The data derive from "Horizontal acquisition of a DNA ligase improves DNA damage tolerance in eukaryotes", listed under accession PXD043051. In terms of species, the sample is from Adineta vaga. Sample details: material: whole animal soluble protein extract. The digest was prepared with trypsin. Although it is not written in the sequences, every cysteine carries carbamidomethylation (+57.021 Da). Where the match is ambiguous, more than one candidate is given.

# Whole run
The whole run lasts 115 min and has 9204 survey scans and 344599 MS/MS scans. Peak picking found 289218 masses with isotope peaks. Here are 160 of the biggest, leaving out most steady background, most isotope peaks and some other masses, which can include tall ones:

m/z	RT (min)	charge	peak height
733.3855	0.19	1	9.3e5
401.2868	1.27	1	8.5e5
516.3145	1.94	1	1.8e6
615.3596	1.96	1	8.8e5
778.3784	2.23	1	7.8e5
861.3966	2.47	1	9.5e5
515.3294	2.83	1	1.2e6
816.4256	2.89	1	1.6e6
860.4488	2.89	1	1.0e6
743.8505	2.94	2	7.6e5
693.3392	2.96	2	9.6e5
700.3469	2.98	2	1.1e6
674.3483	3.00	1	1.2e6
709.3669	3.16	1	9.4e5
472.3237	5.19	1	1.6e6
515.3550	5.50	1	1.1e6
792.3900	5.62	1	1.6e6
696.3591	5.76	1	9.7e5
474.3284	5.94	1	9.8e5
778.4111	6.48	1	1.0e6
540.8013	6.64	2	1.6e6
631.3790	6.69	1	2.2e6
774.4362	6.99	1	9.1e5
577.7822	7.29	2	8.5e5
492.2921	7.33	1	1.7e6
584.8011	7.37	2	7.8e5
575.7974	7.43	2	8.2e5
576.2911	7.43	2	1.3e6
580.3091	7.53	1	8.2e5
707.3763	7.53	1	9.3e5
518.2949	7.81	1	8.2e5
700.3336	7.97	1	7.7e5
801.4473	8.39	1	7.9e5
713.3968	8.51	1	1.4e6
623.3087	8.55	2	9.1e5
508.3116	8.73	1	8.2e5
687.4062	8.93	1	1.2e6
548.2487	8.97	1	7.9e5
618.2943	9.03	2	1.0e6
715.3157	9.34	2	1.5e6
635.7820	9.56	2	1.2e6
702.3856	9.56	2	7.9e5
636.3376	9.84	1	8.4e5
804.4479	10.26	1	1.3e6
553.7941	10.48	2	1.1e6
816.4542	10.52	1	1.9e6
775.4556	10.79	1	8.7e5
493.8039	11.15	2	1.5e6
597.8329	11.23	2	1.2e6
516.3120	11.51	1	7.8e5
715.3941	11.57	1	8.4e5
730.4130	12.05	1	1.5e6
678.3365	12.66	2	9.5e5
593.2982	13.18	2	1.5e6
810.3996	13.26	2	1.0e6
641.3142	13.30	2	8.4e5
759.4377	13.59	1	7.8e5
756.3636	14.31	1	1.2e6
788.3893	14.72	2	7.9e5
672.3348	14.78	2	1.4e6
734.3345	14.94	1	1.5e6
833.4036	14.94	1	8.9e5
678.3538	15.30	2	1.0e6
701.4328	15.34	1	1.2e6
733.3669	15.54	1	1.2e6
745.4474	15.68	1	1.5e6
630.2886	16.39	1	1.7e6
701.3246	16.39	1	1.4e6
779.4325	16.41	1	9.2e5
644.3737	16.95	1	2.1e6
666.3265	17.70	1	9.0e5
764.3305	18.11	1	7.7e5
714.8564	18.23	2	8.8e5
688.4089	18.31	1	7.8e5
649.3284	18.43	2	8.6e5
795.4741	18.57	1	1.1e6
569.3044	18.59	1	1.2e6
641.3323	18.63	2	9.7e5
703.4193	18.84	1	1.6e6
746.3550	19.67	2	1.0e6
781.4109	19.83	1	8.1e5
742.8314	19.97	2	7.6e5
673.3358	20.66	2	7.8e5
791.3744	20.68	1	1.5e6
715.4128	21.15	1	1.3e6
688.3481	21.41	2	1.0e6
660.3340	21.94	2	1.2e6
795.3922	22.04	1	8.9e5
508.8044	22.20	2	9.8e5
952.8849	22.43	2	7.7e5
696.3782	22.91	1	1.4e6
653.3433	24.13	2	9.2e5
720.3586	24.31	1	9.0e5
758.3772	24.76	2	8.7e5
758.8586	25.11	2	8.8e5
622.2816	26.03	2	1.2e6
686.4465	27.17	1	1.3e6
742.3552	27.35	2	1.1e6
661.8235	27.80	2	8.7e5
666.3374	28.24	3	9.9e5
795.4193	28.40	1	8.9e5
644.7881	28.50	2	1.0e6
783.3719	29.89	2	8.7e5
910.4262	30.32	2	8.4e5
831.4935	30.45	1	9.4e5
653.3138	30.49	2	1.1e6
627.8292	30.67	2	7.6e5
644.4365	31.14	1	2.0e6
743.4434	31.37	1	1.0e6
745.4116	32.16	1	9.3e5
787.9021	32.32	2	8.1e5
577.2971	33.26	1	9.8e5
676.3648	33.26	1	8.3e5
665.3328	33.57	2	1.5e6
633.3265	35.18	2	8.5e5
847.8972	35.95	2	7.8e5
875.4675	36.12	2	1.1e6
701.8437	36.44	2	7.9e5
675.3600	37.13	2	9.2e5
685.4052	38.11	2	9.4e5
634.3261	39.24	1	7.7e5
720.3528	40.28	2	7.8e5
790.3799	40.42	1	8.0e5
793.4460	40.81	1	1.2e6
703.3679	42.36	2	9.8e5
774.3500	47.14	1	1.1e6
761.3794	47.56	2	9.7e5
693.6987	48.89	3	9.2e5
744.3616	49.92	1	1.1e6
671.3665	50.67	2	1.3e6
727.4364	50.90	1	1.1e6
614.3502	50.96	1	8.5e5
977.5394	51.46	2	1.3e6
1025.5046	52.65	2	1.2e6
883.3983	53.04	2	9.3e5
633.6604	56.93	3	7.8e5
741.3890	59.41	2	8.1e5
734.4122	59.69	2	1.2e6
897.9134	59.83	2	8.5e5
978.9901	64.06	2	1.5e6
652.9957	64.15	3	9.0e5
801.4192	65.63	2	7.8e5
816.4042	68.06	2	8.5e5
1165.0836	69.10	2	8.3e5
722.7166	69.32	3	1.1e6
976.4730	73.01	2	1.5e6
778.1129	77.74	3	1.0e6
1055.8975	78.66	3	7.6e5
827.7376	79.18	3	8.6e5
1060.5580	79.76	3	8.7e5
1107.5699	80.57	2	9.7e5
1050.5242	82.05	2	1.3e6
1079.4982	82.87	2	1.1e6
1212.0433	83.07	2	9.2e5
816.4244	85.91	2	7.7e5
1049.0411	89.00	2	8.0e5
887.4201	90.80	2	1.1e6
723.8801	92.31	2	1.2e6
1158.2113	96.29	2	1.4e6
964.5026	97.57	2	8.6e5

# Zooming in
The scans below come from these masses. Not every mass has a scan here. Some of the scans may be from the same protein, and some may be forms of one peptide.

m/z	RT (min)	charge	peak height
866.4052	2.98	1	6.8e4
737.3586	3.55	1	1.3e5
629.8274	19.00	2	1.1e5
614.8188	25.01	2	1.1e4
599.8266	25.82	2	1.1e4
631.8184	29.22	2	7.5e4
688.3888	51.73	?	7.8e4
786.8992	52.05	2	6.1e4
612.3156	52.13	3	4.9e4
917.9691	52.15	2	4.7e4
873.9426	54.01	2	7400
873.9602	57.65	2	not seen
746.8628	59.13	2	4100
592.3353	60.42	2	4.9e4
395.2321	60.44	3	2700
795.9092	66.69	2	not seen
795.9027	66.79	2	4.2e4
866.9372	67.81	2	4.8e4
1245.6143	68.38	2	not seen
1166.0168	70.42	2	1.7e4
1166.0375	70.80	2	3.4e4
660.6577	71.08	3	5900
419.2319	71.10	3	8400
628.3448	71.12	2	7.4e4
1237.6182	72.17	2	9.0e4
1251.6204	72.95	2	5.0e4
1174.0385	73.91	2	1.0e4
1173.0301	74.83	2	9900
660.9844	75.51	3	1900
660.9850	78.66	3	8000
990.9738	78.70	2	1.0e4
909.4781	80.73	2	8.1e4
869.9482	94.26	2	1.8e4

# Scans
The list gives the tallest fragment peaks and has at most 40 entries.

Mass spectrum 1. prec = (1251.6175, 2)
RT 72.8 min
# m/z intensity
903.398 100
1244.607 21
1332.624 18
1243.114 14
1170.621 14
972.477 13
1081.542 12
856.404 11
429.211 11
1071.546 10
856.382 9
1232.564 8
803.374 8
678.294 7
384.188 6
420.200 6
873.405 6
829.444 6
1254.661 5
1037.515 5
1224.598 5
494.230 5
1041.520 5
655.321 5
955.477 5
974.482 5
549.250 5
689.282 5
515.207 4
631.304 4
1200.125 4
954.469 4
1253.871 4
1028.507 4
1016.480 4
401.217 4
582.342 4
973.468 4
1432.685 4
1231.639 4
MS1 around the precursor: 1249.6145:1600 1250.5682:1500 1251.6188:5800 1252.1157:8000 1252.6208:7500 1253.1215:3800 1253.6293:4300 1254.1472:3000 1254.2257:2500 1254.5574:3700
Proposed sequence: none found

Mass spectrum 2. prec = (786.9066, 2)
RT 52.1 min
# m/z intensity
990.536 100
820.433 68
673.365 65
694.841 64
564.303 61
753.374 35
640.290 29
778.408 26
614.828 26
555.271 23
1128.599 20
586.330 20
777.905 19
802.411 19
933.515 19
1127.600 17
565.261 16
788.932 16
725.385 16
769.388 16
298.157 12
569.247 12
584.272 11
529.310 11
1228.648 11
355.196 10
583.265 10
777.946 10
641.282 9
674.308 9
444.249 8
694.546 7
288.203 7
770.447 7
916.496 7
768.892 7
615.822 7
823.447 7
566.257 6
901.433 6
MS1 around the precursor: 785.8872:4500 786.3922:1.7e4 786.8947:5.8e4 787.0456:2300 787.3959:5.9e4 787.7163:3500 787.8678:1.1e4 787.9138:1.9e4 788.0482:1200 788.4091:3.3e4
Proposed sequence: AICTHGIFSGPAVSR
Est. probability: 99%
Source protein: ribose-phosphate diphosphokinase (BJG266_LOCUS25976, A0A814JIL5, Adineta steineri)
Fragment matches:
529.310: y5
586.330: y6
673.365: y7
820.433: y8
933.515: y9
990.536: y10
1127.600: y11
564.303: y11++
1228.648: y12
614.828: y12++
694.841: y13++
583.265: b5
640.290: b6
753.374: b7
916.496: y9-NH3
565.261: b5-H2O
555.271: a5
777.905: prec-H2O++
355.196: internal PAVS
778.408: prec-H2O++ isotope
1128.599: y11 isotope

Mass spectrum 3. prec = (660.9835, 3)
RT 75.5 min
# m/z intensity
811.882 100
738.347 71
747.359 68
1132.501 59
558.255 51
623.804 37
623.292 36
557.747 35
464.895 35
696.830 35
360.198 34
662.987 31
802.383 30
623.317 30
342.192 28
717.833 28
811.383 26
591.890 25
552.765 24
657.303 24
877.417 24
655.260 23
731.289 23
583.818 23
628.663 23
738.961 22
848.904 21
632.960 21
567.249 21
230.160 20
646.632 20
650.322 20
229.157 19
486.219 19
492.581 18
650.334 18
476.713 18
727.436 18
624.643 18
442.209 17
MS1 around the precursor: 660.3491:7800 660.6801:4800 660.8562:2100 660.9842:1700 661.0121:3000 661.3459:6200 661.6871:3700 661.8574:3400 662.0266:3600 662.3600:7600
Proposed sequence: RTHN[Deamidated]GESVSYLFTQMPL
Est. probability: 65%
Alternatives: none of these, probability 35%
Source protein: ribose-phosphate diphosphokinase (BJG266_LOCUS25976, A0A814JIL5, Adineta steineri), if the peptide is right
Fragment matches:
229.157: y2
360.198: y3
1132.501: b10
623.292: b11++
696.830: b12++
747.359: b13++
811.383: b14++
476.713: b9-NH3++
557.747: b10-H2O++
738.347: b13-H2O++
802.383: b14-H2O++
230.160: a2

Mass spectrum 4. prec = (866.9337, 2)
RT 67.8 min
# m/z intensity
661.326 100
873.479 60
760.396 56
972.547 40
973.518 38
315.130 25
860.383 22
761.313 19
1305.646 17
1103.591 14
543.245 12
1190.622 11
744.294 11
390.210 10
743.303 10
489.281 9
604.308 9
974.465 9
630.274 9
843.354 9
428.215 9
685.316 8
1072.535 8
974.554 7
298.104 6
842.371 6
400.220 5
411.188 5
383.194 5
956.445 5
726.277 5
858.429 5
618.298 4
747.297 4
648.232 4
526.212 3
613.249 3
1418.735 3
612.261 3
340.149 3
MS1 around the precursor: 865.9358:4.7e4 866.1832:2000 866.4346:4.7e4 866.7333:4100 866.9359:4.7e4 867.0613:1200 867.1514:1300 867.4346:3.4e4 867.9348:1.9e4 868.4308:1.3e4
Proposed sequence: ANEIDSMVLVGDVTNR
Est. probability: 99%
Source protein: a variant or close relative of ribose-phosphate diphosphokinase (BJG266_LOCUS25976, A0A814JIL5, Adineta steineri)
Fragment matches:
390.210: y3
489.281: y4
604.308: y5
661.326: y6
760.396: y7
873.479: y8
972.547: y9
1103.591: y10
1190.622: y11
1305.646: y12
1418.735: y13
315.130: b3
428.215: b4
543.245: b5
630.274: b6
761.313: b7
860.383: b8
1072.535: b10
298.104: b3-NH3
411.188: b4-NH3
526.212: b5-NH3
612.261: b6-H2O
613.249: b6-NH3
743.303: b7-H2O
744.294: b7-NH3
842.371: b8-H2O
843.354: b8-NH3
956.445: b9-NH3
400.220: a4

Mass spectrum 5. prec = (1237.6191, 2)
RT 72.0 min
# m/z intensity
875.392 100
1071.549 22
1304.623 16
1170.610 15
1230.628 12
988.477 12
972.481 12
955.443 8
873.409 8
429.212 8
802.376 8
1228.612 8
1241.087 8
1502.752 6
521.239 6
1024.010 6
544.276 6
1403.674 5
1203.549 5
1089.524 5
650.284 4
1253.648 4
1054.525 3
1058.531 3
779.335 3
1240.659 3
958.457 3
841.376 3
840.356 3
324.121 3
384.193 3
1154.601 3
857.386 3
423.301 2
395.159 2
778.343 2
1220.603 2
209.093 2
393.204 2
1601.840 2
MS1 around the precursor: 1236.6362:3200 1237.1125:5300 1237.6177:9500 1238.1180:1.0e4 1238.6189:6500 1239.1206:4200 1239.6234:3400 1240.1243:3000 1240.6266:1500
Proposed sequence: INNSPFEAVVVTNTIPQEENMK
Est. probability: 99%
Source protein: a variant or close relative of ribose-phosphate diphosphokinase (BJG266_LOCUS25976, A0A814JIL5, Adineta steineri)
Fragment matches:
521.239: y4
650.284: y5
778.343: y6
875.392: y7
988.477: y8
1089.524: y9
1203.549: y10
1304.623: y11
1403.674: y12
1502.752: y13
1601.840: y14
429.212: b4
802.376: b7
873.409: b8
972.481: b9
1071.549: b10
1170.610: b11
857.386: y7-H2O
1058.531: y19-NH3++
955.443: b9-NH3
1054.525: b10-NH3
1253.648: b12-H2O
1228.612: prec-H2O++
544.276: internal PFEAV

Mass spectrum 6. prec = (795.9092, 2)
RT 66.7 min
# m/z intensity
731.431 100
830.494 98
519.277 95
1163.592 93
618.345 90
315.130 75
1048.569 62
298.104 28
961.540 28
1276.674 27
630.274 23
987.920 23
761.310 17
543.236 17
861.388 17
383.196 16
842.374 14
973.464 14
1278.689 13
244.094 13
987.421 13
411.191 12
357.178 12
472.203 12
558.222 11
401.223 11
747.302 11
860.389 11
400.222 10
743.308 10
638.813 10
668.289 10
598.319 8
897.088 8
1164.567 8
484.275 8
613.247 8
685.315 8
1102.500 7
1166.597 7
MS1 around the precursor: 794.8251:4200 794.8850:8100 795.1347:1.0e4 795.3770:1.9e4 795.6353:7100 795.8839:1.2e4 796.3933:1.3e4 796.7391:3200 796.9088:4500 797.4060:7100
Proposed sequence: ANEIDSMVLVGDVTK
Est. probability: 99%
Source protein: ribose-phosphate diphosphokinase (BJG266_LOCUS25976, A0A814JIL5, Adineta steineri)
Fragment matches:
519.277: y5
618.345: y6
731.431: y7
830.494: y8
961.540: y9
1048.569: y10
1163.592: y11
1276.674: y12
315.130: b3
543.236: b5
630.274: b6
761.310: b7
860.389: b8
973.464: b9
298.104: b3-NH3
411.191: b4-NH3
613.247: b6-NH3
743.308: b7-H2O
842.374: b8-H2O
244.094: internal NE
357.178: internal NEI
472.203: internal NEID

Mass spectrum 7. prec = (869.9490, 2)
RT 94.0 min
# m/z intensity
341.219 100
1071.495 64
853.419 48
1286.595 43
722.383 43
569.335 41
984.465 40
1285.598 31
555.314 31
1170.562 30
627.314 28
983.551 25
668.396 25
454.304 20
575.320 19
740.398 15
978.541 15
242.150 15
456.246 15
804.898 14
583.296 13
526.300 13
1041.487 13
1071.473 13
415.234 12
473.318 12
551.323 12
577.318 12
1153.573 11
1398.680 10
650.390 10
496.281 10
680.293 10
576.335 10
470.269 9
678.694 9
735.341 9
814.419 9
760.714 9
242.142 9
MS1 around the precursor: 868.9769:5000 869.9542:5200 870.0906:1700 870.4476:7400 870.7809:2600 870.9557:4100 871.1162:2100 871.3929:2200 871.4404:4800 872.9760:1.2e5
Proposed sequence: IQVIDVSMMFSEAIR
Est. probability: 99%
Source protein: ribose-phosphate diphosphokinase (BJG266_LOCUS25976, A0A814JIL5, Adineta steineri)
Fragment matches:
575.320: y5
722.383: y6
853.419: y7
984.465: y8
1071.495: y9
1170.562: y10
1285.598: y11
1398.680: y12
242.150: b2
341.219: b3
454.304: b4
569.335: b5
668.396: b6
470.269: y4-H2O
804.898: y14-NH3++
551.323: b5-H2O
650.390: b6-H2O
456.246: internal QVID
1286.595: y11 isotope

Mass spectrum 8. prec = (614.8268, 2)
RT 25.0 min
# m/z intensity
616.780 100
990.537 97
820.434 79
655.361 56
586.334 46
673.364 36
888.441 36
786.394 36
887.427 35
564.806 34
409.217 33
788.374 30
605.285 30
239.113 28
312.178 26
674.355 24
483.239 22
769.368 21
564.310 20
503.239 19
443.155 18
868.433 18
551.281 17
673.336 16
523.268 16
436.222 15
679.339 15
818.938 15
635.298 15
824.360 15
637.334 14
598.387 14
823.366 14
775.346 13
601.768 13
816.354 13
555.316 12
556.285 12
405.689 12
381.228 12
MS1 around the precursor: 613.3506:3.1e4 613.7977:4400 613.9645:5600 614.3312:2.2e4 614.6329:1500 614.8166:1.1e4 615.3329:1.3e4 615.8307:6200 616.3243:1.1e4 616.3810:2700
Compared with scan 2, the neutral mass is about 344.16 Da lighter. The peaks in common include that scan's y6, y7, y8, y10 and y11++. Moved by the same mass: scan 2's b7 to 409.217 (b4 here).
Proposed sequence: THGIFSGPAVSR
Est. probability: 99%
Source protein: ribose-phosphate diphosphokinase (BJG266_LOCUS25976, A0A814JIL5, Adineta steineri)
Fragment matches:
586.334: y6
673.364: y7
820.434: y8
990.537: y10
564.310: y11++
239.113: b2
409.217: b4
556.285: b5
868.433: b9
655.361: y7-H2O
381.228: a4

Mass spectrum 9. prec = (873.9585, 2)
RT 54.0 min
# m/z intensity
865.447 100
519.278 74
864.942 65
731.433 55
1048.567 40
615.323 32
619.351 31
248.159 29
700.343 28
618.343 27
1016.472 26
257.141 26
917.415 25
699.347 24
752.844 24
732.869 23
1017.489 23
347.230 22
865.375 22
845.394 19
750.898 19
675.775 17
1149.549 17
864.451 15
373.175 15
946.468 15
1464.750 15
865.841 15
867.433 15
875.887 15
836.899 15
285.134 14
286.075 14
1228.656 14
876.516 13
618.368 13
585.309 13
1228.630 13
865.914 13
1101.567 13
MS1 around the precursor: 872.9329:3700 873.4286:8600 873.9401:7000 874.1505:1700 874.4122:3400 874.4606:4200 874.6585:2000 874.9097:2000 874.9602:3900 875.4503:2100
Against scan 6, the neutral mass is about 156.10 Da heavier. The peaks in common include that scan's y5, y6, y7 and y10. Moved by the same mass: scan 6's b5 to 699.347 (b6 here), b7 to 917.415 (b8 here), b8 to 1016.472 (b9 here).
Proposed sequence: RANEIDSMVLVGDVTK
Est. probability: 90%
Source protein: ribose-phosphate diphosphokinase (BJG266_LOCUS25976, A0A814JIL5, Adineta steineri)
Fragment matches:
248.159: y2
347.230: y3
519.278: y5
618.343: y6
731.433: y7
1048.567: y10
699.347: b6
917.415: b8
1016.472: b9
1228.630: b11
864.942: prec-H2O++
865.447: prec-NH3++

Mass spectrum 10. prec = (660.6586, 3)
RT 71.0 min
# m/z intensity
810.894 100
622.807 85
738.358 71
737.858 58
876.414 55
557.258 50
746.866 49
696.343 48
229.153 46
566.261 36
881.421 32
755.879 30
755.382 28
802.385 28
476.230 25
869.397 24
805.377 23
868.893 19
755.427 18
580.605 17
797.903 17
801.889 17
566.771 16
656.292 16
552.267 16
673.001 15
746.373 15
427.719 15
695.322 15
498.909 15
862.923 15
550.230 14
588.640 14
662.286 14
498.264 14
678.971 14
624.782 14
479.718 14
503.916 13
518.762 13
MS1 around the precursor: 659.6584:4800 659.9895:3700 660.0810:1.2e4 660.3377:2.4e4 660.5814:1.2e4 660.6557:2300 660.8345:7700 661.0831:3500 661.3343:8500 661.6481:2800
Proposed sequence: RTHNGESVSYLFTQMPL
Est. probability: 99%
Source protein: ribose-phosphate diphosphokinase (BJG266_LOCUS25976, A0A814JIL5, Adineta steineri)
Fragment matches:
229.153: y2
695.322: b6
881.421: b8
566.261: b10++
622.807: b11++
696.343: b12++
746.866: b13++
810.894: b14++
876.414: b15++
557.258: b10-H2O++
737.858: b13-H2O++
738.358: b13-NH3++
801.889: b14-H2O++
802.385: b14-NH3++

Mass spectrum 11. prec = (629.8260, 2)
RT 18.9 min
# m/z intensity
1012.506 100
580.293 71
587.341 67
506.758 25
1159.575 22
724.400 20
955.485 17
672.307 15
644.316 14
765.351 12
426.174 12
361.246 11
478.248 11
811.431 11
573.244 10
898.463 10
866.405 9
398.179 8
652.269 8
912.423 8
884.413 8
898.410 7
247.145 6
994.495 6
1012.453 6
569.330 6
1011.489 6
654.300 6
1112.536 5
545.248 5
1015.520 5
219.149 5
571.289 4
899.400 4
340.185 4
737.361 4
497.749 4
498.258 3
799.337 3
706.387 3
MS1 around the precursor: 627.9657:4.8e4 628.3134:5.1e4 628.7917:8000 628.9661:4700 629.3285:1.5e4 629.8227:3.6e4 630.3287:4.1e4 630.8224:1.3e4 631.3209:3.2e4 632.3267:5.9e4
Proposed sequence: VFGGSSHPELTK
Est. probability: 99%
Source protein: ribose-phosphate diphosphokinase (BJG266_LOCUS25976, A0A814JIL5, Adineta steineri)
Fragment matches:
361.246: y3
587.341: y5
724.400: y6
811.431: y7
898.463: y8
955.485: y9
478.248: y9++
1012.506: y10
506.758: y10++
1159.575: y11
580.293: y11++
247.145: b2
672.307: b7
898.410: b9
1011.489: b10
1112.536: b11
569.330: y5-H2O
706.387: y6-H2O
994.495: y10-H2O
497.749: y10-H2O++
571.289: y11-H2O++
654.300: b7-H2O
219.149: a2
644.316: a7
340.185: internal PEL

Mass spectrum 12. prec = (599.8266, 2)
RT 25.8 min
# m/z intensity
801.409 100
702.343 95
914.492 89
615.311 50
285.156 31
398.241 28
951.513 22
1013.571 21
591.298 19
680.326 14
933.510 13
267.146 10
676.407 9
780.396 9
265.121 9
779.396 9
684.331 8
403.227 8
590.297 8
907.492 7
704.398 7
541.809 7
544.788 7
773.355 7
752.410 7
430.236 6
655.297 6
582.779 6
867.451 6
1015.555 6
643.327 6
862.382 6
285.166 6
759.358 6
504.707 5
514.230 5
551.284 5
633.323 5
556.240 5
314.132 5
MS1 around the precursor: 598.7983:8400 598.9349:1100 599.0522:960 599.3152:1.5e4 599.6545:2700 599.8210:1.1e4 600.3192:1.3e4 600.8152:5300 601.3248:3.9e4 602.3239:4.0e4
Proposed sequence: NAVIVSPDAGGAK
Est. probability: 99%
Source protein: ribose-phosphate diphosphokinase (BJG266_LOCUS25976, A0A814JIL5, Adineta steineri)
Fragment matches:
403.227: y5
615.311: y7
702.343: y8
801.409: y9
914.492: y10
1013.571: y11
285.156: b3
398.241: b4
867.451: b9
684.331: y8-H2O
267.146: b3-H2O
779.396: b8-NH3

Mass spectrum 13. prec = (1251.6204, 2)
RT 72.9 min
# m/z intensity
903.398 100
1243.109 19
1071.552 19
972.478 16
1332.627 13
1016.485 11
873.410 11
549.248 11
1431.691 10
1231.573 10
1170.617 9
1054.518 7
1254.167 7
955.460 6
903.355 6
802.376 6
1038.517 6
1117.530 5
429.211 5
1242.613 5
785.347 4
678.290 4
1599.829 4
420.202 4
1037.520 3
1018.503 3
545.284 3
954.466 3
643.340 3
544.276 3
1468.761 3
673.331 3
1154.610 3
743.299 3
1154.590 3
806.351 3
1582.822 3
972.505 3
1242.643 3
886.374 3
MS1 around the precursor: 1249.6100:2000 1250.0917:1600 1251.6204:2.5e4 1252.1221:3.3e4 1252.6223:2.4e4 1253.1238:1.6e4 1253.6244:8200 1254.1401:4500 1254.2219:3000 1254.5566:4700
Proposed sequence: unassigned

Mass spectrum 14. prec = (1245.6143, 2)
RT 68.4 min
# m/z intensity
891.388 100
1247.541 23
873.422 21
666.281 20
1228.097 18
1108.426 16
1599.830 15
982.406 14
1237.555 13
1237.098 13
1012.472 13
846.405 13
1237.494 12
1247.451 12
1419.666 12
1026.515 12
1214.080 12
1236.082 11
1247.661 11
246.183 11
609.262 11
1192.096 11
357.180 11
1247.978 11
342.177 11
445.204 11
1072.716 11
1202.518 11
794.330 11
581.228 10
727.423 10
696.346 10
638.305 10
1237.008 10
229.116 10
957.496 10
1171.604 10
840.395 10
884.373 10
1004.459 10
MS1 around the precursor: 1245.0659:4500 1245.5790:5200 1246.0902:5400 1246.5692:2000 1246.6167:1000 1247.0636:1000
Compared with scan 5, the neutral mass is about 15.99 Da heavier. Recurring here: that scan's b8. Moved by the same mass: scan 5's y5 to 666.281, y6 to 794.330, y7 to 891.388, y8 to 1004.459, y12 to 1419.666.
Proposed sequence: INNSPFEAVVVTNTIPQEENM[Oxidation]K
Est. probability: 90%
Source protein: a variant or close relative of ribose-phosphate diphosphokinase (BJG266_LOCUS25976, A0A814JIL5, Adineta steineri)
Fragment matches:
666.281: y5
794.330: y6
891.388: y7
1004.459: y8
1419.666: y12
342.177: b3
873.422: b8
1599.830: b15
1202.518: y10-NH3
1237.098: prec-NH3++
445.204: internal PFEA

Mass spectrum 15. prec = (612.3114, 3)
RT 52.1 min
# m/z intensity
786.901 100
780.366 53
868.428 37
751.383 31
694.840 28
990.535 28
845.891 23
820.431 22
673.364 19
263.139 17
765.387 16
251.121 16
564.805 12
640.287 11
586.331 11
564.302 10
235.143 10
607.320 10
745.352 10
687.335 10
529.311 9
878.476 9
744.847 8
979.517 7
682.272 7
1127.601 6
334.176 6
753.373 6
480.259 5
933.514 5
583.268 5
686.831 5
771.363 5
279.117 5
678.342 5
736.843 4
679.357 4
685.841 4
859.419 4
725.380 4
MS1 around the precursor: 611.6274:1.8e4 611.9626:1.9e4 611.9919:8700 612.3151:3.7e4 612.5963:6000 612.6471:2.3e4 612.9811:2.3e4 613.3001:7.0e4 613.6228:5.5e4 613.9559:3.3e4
Compared with scan 2, the neutral mass is about 262.11 Da heavier. Recurring here: that scan's y6, y7, y8, y9, y10, y11, y11++ and y13++.
Proposed sequence: VYAICTHGIFSGPAVSR
Est. probability: 99%
Source protein: ribose-phosphate diphosphokinase (BJG266_LOCUS25976, A0A814JIL5, Adineta steineri)
Fragment matches:
529.311: y5
586.331: y6
673.364: y7
820.431: y8
933.514: y9
990.535: y10
1127.601: y11
564.302: y11++
694.840: y13++
751.383: y14++
786.901: y15++
868.428: y16++
263.139: b2
334.176: b3
685.841: y13-H2O++
235.143: a2
564.805: y11++ isotope
Looks chimeric with: FMADCPHTIGVEFGTR, charge 3, m/z 613.28; its peaks: b2 279.117, y4 480.259, y7 765.387, y8 878.476, y9 979.517

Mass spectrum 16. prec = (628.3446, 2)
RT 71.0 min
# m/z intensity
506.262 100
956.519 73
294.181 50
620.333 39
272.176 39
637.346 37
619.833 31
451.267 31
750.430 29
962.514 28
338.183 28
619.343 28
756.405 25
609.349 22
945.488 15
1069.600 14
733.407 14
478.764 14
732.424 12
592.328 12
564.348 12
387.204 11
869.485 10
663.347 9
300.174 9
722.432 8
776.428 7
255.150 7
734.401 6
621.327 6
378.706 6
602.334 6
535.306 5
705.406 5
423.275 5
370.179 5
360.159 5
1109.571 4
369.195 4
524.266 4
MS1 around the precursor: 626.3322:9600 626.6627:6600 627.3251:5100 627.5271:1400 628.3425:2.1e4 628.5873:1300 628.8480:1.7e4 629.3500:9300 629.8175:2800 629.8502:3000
Proposed sequence: WISLHIPDFK
Est. probability: 99%
Source protein: ribose-phosphate diphosphokinase (BJG266_LOCUS25976, A0A814JIL5, Adineta steineri)
Fragment matches:
294.181: y2
506.262: y4
619.343: y5
756.405: y6
378.706: y6++
869.485: y7
956.519: y8
478.764: y8++
1069.600: y9
535.306: y9++
300.174: b2
387.204: b3
637.346: b5
750.430: b6
962.514: b8
1109.571: b9
369.195: b3-H2O
732.424: b6-H2O
272.176: a2
609.349: a5
722.432: a6
619.833: prec-NH3++
338.183: internal SLH
451.267: internal ISLH
620.333: prec-NH3++ isotope

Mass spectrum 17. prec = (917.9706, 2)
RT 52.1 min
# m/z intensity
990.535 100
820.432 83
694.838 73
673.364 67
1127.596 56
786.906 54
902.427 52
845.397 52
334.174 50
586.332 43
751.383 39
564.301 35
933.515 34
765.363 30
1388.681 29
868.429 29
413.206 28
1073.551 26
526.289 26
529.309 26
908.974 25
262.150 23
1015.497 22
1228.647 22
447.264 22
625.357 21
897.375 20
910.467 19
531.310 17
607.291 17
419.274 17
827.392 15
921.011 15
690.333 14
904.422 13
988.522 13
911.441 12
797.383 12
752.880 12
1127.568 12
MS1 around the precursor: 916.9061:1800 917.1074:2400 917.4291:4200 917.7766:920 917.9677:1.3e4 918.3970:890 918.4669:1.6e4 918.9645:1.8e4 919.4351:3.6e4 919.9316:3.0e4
The same neutral mass as scan 15, in a different charge state and at about the same time. Shared peaks include that scan's y9, y10, y11, y11++, y13++, y14++, y15++ and y16++.
Proposed sequence: VYAICTHGIFSGPAVSR
Est. probability: 99%
Source protein: ribose-phosphate diphosphokinase (BJG266_LOCUS25976, A0A814JIL5, Adineta steineri)
Fragment matches:
262.150: y2
529.309: y5
586.332: y6
673.364: y7
820.432: y8
933.515: y9
990.535: y10
1127.596: y11
564.301: y11++
1228.647: y12
1388.681: y13
694.838: y13++
751.383: y14++
786.906: y15++
868.429: y16++
334.174: b3
447.264: b4
607.291: b5
845.397: b7
902.427: b8
1015.497: b9
690.333: b6-H2O
827.392: b7-H2O
908.974: prec-H2O++

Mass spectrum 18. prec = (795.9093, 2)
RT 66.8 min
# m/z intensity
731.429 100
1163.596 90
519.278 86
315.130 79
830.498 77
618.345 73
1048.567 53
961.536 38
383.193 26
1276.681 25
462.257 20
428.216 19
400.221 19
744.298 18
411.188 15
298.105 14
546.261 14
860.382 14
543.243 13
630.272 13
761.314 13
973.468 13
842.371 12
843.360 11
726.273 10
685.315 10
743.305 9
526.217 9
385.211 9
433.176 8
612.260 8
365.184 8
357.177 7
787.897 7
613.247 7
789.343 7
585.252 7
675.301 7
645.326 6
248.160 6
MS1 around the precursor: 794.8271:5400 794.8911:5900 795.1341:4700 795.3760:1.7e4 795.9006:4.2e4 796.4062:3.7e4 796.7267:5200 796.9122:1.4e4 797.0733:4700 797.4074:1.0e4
Same precursor as scan 6 and at about the same time. Recurring here: that scan's y5, y6, y7, y8, y9, y10, y11 and y12.
Proposed sequence: ANEIDSMVLVGDVTK
Est. probability: 99%
Source protein: ribose-phosphate diphosphokinase (BJG266_LOCUS25976, A0A814JIL5, Adineta steineri)
Fragment matches:
248.160: y2
462.257: y4
519.278: y5
618.345: y6
731.429: y7
830.498: y8
961.536: y9
1048.567: y10
1163.596: y11
1276.681: y12
315.130: b3
428.216: b4
543.243: b5
630.272: b6
761.314: b7
860.382: b8
973.468: b9
298.105: b3-NH3
411.188: b4-NH3
526.217: b5-NH3
612.260: b6-H2O
613.247: b6-NH3
743.305: b7-H2O
842.371: b8-H2O
843.360: b8-NH3
400.221: a4
357.177: internal NEI
385.211: internal LVGD
433.176: internal DSMV

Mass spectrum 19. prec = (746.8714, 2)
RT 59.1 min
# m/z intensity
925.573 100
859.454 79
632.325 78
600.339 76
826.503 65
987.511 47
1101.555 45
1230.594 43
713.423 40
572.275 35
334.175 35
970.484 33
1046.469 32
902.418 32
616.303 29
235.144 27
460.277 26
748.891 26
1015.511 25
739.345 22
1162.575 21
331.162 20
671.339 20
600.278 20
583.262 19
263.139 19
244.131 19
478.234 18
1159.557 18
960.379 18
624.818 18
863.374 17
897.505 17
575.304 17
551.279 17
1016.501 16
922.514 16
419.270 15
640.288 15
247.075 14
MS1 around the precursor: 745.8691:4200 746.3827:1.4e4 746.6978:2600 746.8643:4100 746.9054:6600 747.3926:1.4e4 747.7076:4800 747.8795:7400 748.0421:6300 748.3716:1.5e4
Against scan 17, the neutral mass is about 342.20 Da lighter. Recurring here: that scan's b3, b8 and b9. Shifted by that mass: that scan's y6 to 244.131 (y3 here), y7 to 331.162 (y4 here), y8 to 478.234 (y5 here), y13 to 1046.469 (y10 here).
Proposed sequence: VYAICTHGIFSGPA
Est. probability: 99%
Source protein: ribose-phosphate diphosphokinase (BJG266_LOCUS25976, A0A814JIL5, Adineta steineri)
Fragment matches:
244.131: y3
331.162: y4
478.234: y5
1046.469: y10
1159.557: y11
1230.594: y12
263.139: b2
334.175: b3
902.418: b8
1015.511: b9
1162.575: b10
616.303: b11-H2O++
235.144: a2
987.511: a9

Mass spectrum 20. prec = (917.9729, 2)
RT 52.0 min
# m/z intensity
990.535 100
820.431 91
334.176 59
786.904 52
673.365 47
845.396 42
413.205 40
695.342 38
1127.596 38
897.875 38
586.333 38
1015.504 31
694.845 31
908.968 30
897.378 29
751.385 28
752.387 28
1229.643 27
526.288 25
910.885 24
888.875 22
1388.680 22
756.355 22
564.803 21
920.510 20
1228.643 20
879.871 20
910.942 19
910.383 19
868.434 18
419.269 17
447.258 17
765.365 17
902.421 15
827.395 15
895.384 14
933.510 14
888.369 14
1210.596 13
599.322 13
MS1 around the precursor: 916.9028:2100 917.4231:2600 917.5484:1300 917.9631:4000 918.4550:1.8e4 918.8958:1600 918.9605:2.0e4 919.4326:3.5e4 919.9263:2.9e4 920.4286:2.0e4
The same precursor as scan 17 and at about the same time. Recurring here: scan 17's y10, y11, y12, y13, y13++, y14++, y15++ and y16++.
Proposed sequence: VYAICTHGIFSGPAVSR
Est. probability: 99%
Source protein: ribose-phosphate diphosphokinase (BJG266_LOCUS25976, A0A814JIL5, Adineta steineri)
Fragment matches:
586.333: y6
673.365: y7
820.431: y8
933.510: y9
990.535: y10
1127.596: y11
1228.643: y12
1388.680: y13
694.845: y13++
751.385: y14++
786.904: y15++
868.434: y16++
334.176: b3
447.258: b4
845.396: b7
902.421: b8
1015.504: b9
827.395: b7-H2O
908.968: prec-H2O++
695.342: y13++ isotope
1229.643: y12 isotope

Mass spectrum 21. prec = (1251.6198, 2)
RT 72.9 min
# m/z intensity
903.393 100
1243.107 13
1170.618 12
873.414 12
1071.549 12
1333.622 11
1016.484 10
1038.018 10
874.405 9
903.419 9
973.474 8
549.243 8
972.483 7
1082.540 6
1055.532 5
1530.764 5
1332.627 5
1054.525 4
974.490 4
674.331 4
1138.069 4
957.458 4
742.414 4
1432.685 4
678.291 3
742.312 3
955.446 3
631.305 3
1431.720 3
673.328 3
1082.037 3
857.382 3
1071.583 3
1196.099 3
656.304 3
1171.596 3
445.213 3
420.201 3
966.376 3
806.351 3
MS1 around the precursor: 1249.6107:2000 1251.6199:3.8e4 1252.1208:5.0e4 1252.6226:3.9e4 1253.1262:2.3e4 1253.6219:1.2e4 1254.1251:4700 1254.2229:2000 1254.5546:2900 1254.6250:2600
Proposed sequence: INNSPFEAVVVTNTIPQE[Methyl]E[Methyl]NMK
Est. probability: 35%
Alternatives: none of these, probability 65%
Source protein: a variant or close relative of ribose-phosphate diphosphokinase (BJG266_LOCUS25976, A0A814JIL5, Adineta steineri), if the peptide is right
Fragment matches:
903.419: y7
1332.627: y11
1431.720: y12
1530.764: y13
1138.069: y20++
673.328: b6
873.414: b8
972.483: b9
1071.549: b10
1170.618: b11
656.304: b6-NH3
955.446: b9-NH3
1054.525: b10-NH3
1243.107: prec-NH3++
1055.532: b10-NH3 isotope

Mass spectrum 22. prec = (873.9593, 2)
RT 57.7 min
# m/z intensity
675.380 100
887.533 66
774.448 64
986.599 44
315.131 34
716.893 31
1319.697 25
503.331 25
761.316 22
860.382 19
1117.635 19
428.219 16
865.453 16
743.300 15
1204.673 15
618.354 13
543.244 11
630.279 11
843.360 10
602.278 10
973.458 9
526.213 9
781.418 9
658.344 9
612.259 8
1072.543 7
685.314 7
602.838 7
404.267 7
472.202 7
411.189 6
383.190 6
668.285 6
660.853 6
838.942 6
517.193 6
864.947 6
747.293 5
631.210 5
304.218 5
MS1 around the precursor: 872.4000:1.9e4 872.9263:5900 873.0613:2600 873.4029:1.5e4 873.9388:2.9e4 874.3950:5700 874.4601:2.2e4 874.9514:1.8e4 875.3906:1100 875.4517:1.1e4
Against scan 18, the neutral mass is about 156.10 Da heavier. Shared peaks include that scan's b3, b4, b5, b6, b7, b8 and b9. Shifted by that mass: that scan's y2 to 404.267 (y3 here), y4 to 618.354 (y5 here), y5 to 675.380 (y6 here), y6 to 774.448 (y7 here), y7 to 887.533 (y8 here).
Proposed sequence: ANEIDSMVLVGDVTKR
Est. probability: 99%
Source protein: ribose-phosphate diphosphokinase (BJG266_LOCUS25976, A0A814JIL5, Adineta steineri)
Fragment matches:
404.267: y3
503.331: y4
618.354: y5
675.380: y6
774.448: y7
887.533: y8
986.599: y9
1117.635: y10
1204.673: y11
602.838: y11++
1319.697: y12
716.893: y13++
781.418: y14++
315.131: b3
428.219: b4
543.244: b5
630.279: b6
761.316: b7
860.382: b8
973.458: b9
1072.543: b10
658.344: y6-NH3
411.189: b4-NH3
526.213: b5-NH3
612.259: b6-H2O
743.300: b7-H2O
843.360: b8-NH3
602.278: a6
864.947: prec-H2O++
865.453: prec-NH3++
472.202: internal NEID

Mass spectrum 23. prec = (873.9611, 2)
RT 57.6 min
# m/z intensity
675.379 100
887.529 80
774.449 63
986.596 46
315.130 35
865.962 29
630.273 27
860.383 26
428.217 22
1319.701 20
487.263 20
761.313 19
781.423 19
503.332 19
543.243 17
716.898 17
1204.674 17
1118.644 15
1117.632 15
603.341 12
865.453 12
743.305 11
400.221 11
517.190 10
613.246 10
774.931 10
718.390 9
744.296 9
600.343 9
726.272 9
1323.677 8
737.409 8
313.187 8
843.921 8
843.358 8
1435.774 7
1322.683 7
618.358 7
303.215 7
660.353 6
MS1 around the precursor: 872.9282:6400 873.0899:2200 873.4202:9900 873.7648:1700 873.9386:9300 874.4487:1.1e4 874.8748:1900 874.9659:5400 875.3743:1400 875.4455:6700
Same precursor as scan 22 and at about the same time. Recurring here: scan 22's y7, y8, y9, y10, y11, y12, y13++ and y14++.
Proposed sequence: ANEIDSMVLVGDVTKR
Est. probability: 99%
Source protein: ribose-phosphate diphosphokinase (BJG266_LOCUS25976, A0A814JIL5, Adineta steineri)
Fragment matches:
303.215: y2
503.332: y4
618.358: y5
675.379: y6
774.449: y7
887.529: y8
986.596: y9
1117.632: y10
1204.674: y11
1319.701: y12
660.353: y12++
716.898: y13++
781.423: y14++
315.130: b3
428.217: b4
543.243: b5
630.273: b6
761.313: b7
860.383: b8
600.343: y5-H2O
613.246: b6-NH3
743.305: b7-H2O
744.296: b7-NH3
843.358: b8-NH3
400.221: a4
865.453: prec-NH3++
1118.644: y10 isotope

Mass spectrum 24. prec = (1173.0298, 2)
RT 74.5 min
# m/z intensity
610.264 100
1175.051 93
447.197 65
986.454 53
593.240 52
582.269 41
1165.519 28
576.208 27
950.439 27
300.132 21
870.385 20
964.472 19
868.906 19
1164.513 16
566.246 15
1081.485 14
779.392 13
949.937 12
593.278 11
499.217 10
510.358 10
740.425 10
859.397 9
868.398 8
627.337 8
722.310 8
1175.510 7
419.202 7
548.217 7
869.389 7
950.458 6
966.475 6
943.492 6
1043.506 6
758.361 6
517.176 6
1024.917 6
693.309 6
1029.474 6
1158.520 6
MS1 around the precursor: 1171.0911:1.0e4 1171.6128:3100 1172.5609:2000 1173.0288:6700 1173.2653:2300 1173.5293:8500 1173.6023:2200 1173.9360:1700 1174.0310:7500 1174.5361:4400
Proposed sequence: IAILVDDMADTCGTFECASQK
Est. probability: 90%
Source protein: ribose-phosphate diphosphokinase (BJG266_LOCUS25976, A0A814JIL5, Adineta steineri)
Fragment matches:
593.278: y5
722.310: y6
869.389: y7
510.358: b5
740.425: b7
1164.513: prec-NH3++

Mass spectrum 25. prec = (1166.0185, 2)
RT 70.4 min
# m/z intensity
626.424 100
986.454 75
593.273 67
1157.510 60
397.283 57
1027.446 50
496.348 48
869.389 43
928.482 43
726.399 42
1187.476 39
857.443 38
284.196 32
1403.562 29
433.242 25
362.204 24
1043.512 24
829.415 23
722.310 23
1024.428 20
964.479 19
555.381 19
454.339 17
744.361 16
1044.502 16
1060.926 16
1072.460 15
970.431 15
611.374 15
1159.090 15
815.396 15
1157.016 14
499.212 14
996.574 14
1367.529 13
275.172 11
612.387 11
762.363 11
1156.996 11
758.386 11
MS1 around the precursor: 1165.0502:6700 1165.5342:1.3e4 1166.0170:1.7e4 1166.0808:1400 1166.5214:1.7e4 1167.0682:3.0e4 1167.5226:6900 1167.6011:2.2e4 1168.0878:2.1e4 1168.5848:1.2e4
Proposed sequence: VAILVDDMADTCGTFECASQK
Est. probability: 99%
Source protein: a variant or close relative of ribose-phosphate diphosphokinase (BJG266_LOCUS25976, A0A814JIL5, Adineta steineri)
Fragment matches:
275.172: y2
362.204: y3
433.242: y4
593.273: y5
722.310: y6
869.389: y7
970.431: y8
1027.446: y9
1187.476: y10
1403.562: y12
1024.428: y18++
284.196: b3
397.283: b4
496.348: b5
611.374: b6
726.399: b7
857.443: b8
928.482: b9
1043.512: b10
1072.460: y19-NH3++
1157.016: prec-H2O++
1157.510: prec-NH3++

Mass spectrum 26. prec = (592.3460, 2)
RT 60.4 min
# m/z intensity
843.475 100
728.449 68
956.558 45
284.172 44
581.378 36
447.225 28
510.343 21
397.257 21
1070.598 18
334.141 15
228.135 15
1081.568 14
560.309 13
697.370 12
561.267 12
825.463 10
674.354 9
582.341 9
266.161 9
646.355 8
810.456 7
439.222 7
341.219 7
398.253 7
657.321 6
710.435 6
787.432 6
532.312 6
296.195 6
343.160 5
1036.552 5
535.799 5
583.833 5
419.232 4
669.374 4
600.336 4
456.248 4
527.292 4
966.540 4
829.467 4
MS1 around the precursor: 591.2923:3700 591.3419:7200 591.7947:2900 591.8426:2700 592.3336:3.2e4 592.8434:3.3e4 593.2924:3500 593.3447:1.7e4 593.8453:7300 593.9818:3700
Proposed sequence: LNIDFALIHK
Est. probability: 99%
Source protein: ribose-phosphate diphosphokinase (BJG266_LOCUS25976, A0A814JIL5, Adineta steineri)
Fragment matches:
284.172: y2
397.257: y3
510.343: y4
581.378: y5
728.449: y6
843.475: y7
956.558: y8
1070.598: y9
535.799: y9++
228.135: b2
341.219: b3
456.248: b4
674.354: b6
787.432: b7
266.161: y2-H2O
825.463: y7-H2O
527.292: y9-NH3++
439.222: b4-NH3
657.321: b6-NH3
646.355: a6
583.833: prec-NH3++
334.141: internal DFA
343.160: internal NID
447.225: internal IDFA

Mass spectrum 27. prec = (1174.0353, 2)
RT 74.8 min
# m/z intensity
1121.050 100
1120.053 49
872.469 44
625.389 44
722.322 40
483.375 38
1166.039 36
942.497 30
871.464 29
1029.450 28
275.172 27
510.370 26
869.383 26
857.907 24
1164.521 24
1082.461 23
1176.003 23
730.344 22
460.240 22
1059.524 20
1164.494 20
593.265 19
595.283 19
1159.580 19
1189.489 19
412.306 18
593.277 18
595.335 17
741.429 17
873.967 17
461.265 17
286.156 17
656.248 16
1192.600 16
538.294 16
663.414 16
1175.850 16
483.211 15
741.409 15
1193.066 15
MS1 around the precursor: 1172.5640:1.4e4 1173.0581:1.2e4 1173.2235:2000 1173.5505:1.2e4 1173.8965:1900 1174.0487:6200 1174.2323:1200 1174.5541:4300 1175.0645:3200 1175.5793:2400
Relative to scan 25, the neutral mass is about 16.03 Da heavier. The peaks in common include scan 25's y2, y5, y6 and y7. Moved by the same mass: that scan's b10 to 1059.524.
Proposed sequence: VAILVDDM[Oxidation]ADTCGTFECASQK
Est. probability: 90%
Source protein: a variant or close relative of ribose-phosphate diphosphokinase (BJG266_LOCUS25976, A0A814JIL5, Adineta steineri)
Fragment matches:
275.172: y2
593.277: y5
722.322: y6
869.383: y7
1059.524: b10

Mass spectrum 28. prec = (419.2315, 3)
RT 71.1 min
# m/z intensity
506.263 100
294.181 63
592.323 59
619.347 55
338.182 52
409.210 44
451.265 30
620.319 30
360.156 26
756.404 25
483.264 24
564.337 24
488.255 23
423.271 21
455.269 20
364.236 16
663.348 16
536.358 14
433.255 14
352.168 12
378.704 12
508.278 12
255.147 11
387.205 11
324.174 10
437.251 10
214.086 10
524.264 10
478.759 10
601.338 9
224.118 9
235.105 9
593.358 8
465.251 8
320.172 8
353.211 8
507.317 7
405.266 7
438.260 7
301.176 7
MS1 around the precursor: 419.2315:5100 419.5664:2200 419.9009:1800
Same neutral mass as scan 16, at another charge and at about the same time. Shared peaks include scan 16's b3, y2, y4, y5, y6, y6++ and y8++.
Proposed sequence: WISLHIPDFK
Est. probability: 99%
Source protein: ribose-phosphate diphosphokinase (BJG266_LOCUS25976, A0A814JIL5, Adineta steineri)
Fragment matches:
294.181: y2
409.210: y3
506.263: y4
619.347: y5
756.404: y6
378.704: y6++
478.759: y8++
387.205: b3
488.255: y4-H2O
601.338: y5-H2O
301.176: y5-H2O++
320.172: internal SLH-H2O
338.182: internal SLH
360.156: internal PDF
364.236: internal LHI
451.265: internal ISLH

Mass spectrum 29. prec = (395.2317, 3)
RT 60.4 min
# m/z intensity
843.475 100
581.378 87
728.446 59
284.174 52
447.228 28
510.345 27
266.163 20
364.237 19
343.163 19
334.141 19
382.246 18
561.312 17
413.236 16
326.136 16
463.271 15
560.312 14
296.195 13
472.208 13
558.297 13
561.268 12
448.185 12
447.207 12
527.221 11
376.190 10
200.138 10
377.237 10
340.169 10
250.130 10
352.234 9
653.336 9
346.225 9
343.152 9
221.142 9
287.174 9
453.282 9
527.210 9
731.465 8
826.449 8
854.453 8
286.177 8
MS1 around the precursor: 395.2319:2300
The same neutral mass as scan 26, in a different charge state and at about the same time. The peaks in common include scan 26's y2, y4, y5, y6 and y7.
Proposed sequence: LNIDFALIHK
Est. probability: 99%
Source protein: ribose-phosphate diphosphokinase (BJG266_LOCUS25976, A0A814JIL5, Adineta steineri)
Fragment matches:
284.174: y2
510.345: y4
581.378: y5
728.446: y6
843.475: y7
266.163: y2-H2O
826.449: y7-NH3
413.236: y7-H2O++
200.138: a2
334.141: internal DFA
343.163: internal NID
364.237: internal LIH
376.190: internal IDF
447.228: internal IDFA

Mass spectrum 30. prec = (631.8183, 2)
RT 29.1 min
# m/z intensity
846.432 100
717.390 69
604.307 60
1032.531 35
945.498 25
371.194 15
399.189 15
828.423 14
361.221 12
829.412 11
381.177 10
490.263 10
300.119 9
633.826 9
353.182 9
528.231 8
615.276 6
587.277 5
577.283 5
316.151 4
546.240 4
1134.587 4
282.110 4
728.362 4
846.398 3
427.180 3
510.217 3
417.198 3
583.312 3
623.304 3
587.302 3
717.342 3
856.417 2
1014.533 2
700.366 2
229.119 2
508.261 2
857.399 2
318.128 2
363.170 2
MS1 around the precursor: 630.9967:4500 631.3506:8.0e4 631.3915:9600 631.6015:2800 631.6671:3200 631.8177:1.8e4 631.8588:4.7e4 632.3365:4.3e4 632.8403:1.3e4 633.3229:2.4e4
Proposed sequence: ETSVEINESVR
Est. probability: 99%
Source protein: ribose-phosphate diphosphokinase (BJG266_LOCUS25976, A0A814JIL5, Adineta steineri)
Fragment matches:
361.221: y3
490.263: y4
604.307: y5
717.390: y6
846.432: y7
945.498: y8
1032.531: y9
318.128: b3
417.198: b4
546.240: b5
587.277: y5-NH3
700.366: y6-NH3
828.423: y7-H2O
829.412: y7-NH3
1014.533: y9-H2O
508.261: y9-NH3++
300.119: b3-H2O
399.189: b4-H2O
528.231: b5-H2O
623.304: prec-NH3++
229.119: internal VE
316.151: internal SVE

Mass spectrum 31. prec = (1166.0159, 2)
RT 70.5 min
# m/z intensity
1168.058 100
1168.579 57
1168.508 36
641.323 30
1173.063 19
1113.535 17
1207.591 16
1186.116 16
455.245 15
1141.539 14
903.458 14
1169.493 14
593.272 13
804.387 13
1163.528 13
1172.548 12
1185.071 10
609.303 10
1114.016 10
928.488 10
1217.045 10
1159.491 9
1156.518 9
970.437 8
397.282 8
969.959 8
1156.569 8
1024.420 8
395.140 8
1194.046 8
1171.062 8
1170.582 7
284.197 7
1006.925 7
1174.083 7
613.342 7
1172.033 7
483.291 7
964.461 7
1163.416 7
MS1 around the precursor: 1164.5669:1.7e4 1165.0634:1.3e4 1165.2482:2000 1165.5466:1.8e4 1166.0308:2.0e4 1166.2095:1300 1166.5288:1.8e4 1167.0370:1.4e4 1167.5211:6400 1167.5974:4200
The same precursor as scan 25 and at about the same time. Recurring here: scan 25's b3, b4, b9, y5, y8 and y18++.
Proposed sequence: VAILVDDMADTCGTFECASQK
Est. probability: 85%
Alternatives: none of these, probability 15%
Source protein: a variant or close relative of ribose-phosphate diphosphokinase (BJG266_LOCUS25976, A0A814JIL5, Adineta steineri)
Fragment matches:
593.272: y5
970.437: y8
1024.420: y18++
284.197: b3
397.282: b4
928.488: b9
1169.493: y10-H2O

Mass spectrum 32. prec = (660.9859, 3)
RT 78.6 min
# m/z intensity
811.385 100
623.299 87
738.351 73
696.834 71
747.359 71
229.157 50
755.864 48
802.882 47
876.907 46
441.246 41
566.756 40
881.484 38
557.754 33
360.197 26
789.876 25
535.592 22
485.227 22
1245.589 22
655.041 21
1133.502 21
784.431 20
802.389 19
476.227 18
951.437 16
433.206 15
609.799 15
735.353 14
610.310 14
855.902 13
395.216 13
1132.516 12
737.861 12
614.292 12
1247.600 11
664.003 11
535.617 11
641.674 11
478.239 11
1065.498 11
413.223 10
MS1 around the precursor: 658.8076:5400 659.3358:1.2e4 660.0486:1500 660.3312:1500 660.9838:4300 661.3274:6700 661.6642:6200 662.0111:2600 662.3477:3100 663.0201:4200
Against scan 10, the neutral mass is about 0.98 Da heavier. Recurring here: scan 10's y2. Shifted by that mass, divided by the ion's charge: that scan's b10++ to 566.756, b11++ to 623.299, b12++ to 696.834, b13++ to 747.359, b14++ to 811.385.
Proposed sequence: RTHN[Deamidated]GESVSYLFTQMPL
Est. probability: 85%
Alternatives: none of these, probability 15%
Source protein: ribose-phosphate diphosphokinase (BJG266_LOCUS25976, A0A814JIL5, Adineta steineri)
Fragment matches:
229.157: y2
360.197: y3
395.216: b3
485.227: b9++
1132.516: b10
566.756: b10++
1245.589: b11
623.299: b11++
696.834: b12++
747.359: b13++
811.385: b14++
876.907: b15++
951.437: b9-H2O
557.754: b10-H2O++
614.292: b11-H2O++
738.351: b13-H2O++
802.389: b14-H2O++

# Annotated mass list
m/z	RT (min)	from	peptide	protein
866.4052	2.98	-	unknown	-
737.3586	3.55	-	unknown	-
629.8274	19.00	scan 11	VFGGSSHPELTK	ribose-phosphate diphosphokinase (A0A814JIL5)
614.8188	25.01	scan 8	THGIFSGPAVSR	ribose-phosphate diphosphokinase (A0A814JIL5)
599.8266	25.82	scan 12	NAVIVSPDAGGAK	ribose-phosphate diphosphokinase (A0A814JIL5)
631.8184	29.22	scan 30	ETSVEINESVR	ribose-phosphate diphosphokinase (A0A814JIL5)
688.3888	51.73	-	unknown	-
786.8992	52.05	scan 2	AICTHGIFSGPAVSR	ribose-phosphate diphosphokinase (A0A814JIL5)
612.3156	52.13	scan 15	VYAICTHGIFSGPAVSR	ribose-phosphate diphosphokinase (A0A814JIL5)
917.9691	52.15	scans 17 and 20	VYAICTHGIFSGPAVSR	ribose-phosphate diphosphokinase (A0A814JIL5)
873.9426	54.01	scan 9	RANEIDSMVLVGDVTK	ribose-phosphate diphosphokinase (A0A814JIL5)
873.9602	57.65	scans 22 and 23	ANEIDSMVLVGDVTKR	ribose-phosphate diphosphokinase (A0A814JIL5)
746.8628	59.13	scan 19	VYAICTHGIFSGPA	ribose-phosphate diphosphokinase (A0A814JIL5)
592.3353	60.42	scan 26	LNIDFALIHK	ribose-phosphate diphosphokinase (A0A814JIL5)
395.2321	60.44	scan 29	LNIDFALIHK	ribose-phosphate diphosphokinase (A0A814JIL5)
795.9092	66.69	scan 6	ANEIDSMVLVGDVTK	ribose-phosphate diphosphokinase (A0A814JIL5)
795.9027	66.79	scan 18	ANEIDSMVLVGDVTK	ribose-phosphate diphosphokinase (A0A814JIL5)
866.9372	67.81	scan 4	ANEIDSMVLVGDVTNR	a variant or close relative of ribose-phosphate diphosphokinase (A0A814JIL5)
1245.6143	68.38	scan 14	INNSPFEAVVVTNTIPQEENM[Oxidation]K	a variant or close relative of ribose-phosphate diphosphokinase (A0A814JIL5)
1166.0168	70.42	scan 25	VAILVDDMADTCGTFECASQK	a variant or close relative of ribose-phosphate diphosphokinase (A0A814JIL5)
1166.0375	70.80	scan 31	VAILVDDMADTCGTFECASQK	a variant or close relative of ribose-phosphate diphosphokinase (A0A814JIL5)
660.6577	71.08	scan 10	RTHNGESVSYLFTQMPL	ribose-phosphate diphosphokinase (A0A814JIL5)
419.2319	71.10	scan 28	WISLHIPDFK	ribose-phosphate diphosphokinase (A0A814JIL5)
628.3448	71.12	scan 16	WISLHIPDFK	ribose-phosphate diphosphokinase (A0A814JIL5)
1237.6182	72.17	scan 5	INNSPFEAVVVTNTIPQEENMK	a variant or close relative of ribose-phosphate diphosphokinase (A0A814JIL5)
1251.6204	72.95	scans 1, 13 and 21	INNSPFEAVVVTNTIPQE[Methyl]E[Methyl]NMK (only a guess)	a variant or close relative of ribose-phosphate diphosphokinase (A0A814JIL5), if the peptide is right
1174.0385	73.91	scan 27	VAILVDDM[Oxidation]ADTCGTFECASQK	a variant or close relative of ribose-phosphate diphosphokinase (A0A814JIL5)
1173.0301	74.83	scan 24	IAILVDDMADTCGTFECASQK	ribose-phosphate diphosphokinase (A0A814JIL5)
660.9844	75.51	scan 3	RTHN[Deamidated]GESVSYLFTQMPL (uncertain)	ribose-phosphate diphosphokinase (A0A814JIL5), if the peptide is right
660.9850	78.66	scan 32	RTHN[Deamidated]GESVSYLFTQMPL	ribose-phosphate diphosphokinase (A0A814JIL5)
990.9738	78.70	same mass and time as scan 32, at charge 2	RTHN[Deamidated]GESVSYLFTQMPL	ribose-phosphate diphosphokinase (A0A814JIL5)
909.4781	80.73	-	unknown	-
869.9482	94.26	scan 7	IQVIDVSMMFSEAIR	ribose-phosphate diphosphokinase (A0A814JIL5)

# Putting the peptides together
- Scans 2, 4, 5, 6, 7, 8, 9, 10, 11, 12, 14, 15, 16, 17, 18, 19, 20, 22, 23, 24, 25, 26, 27, 28, 29, 30, 31 and 32: 18 peptides of ribose-phosphate diphosphokinase (BJG266_LOCUS25976, A0A814JIL5, Adineta steineri) or of its close relatives. Scans 3 and 21 may belong here too.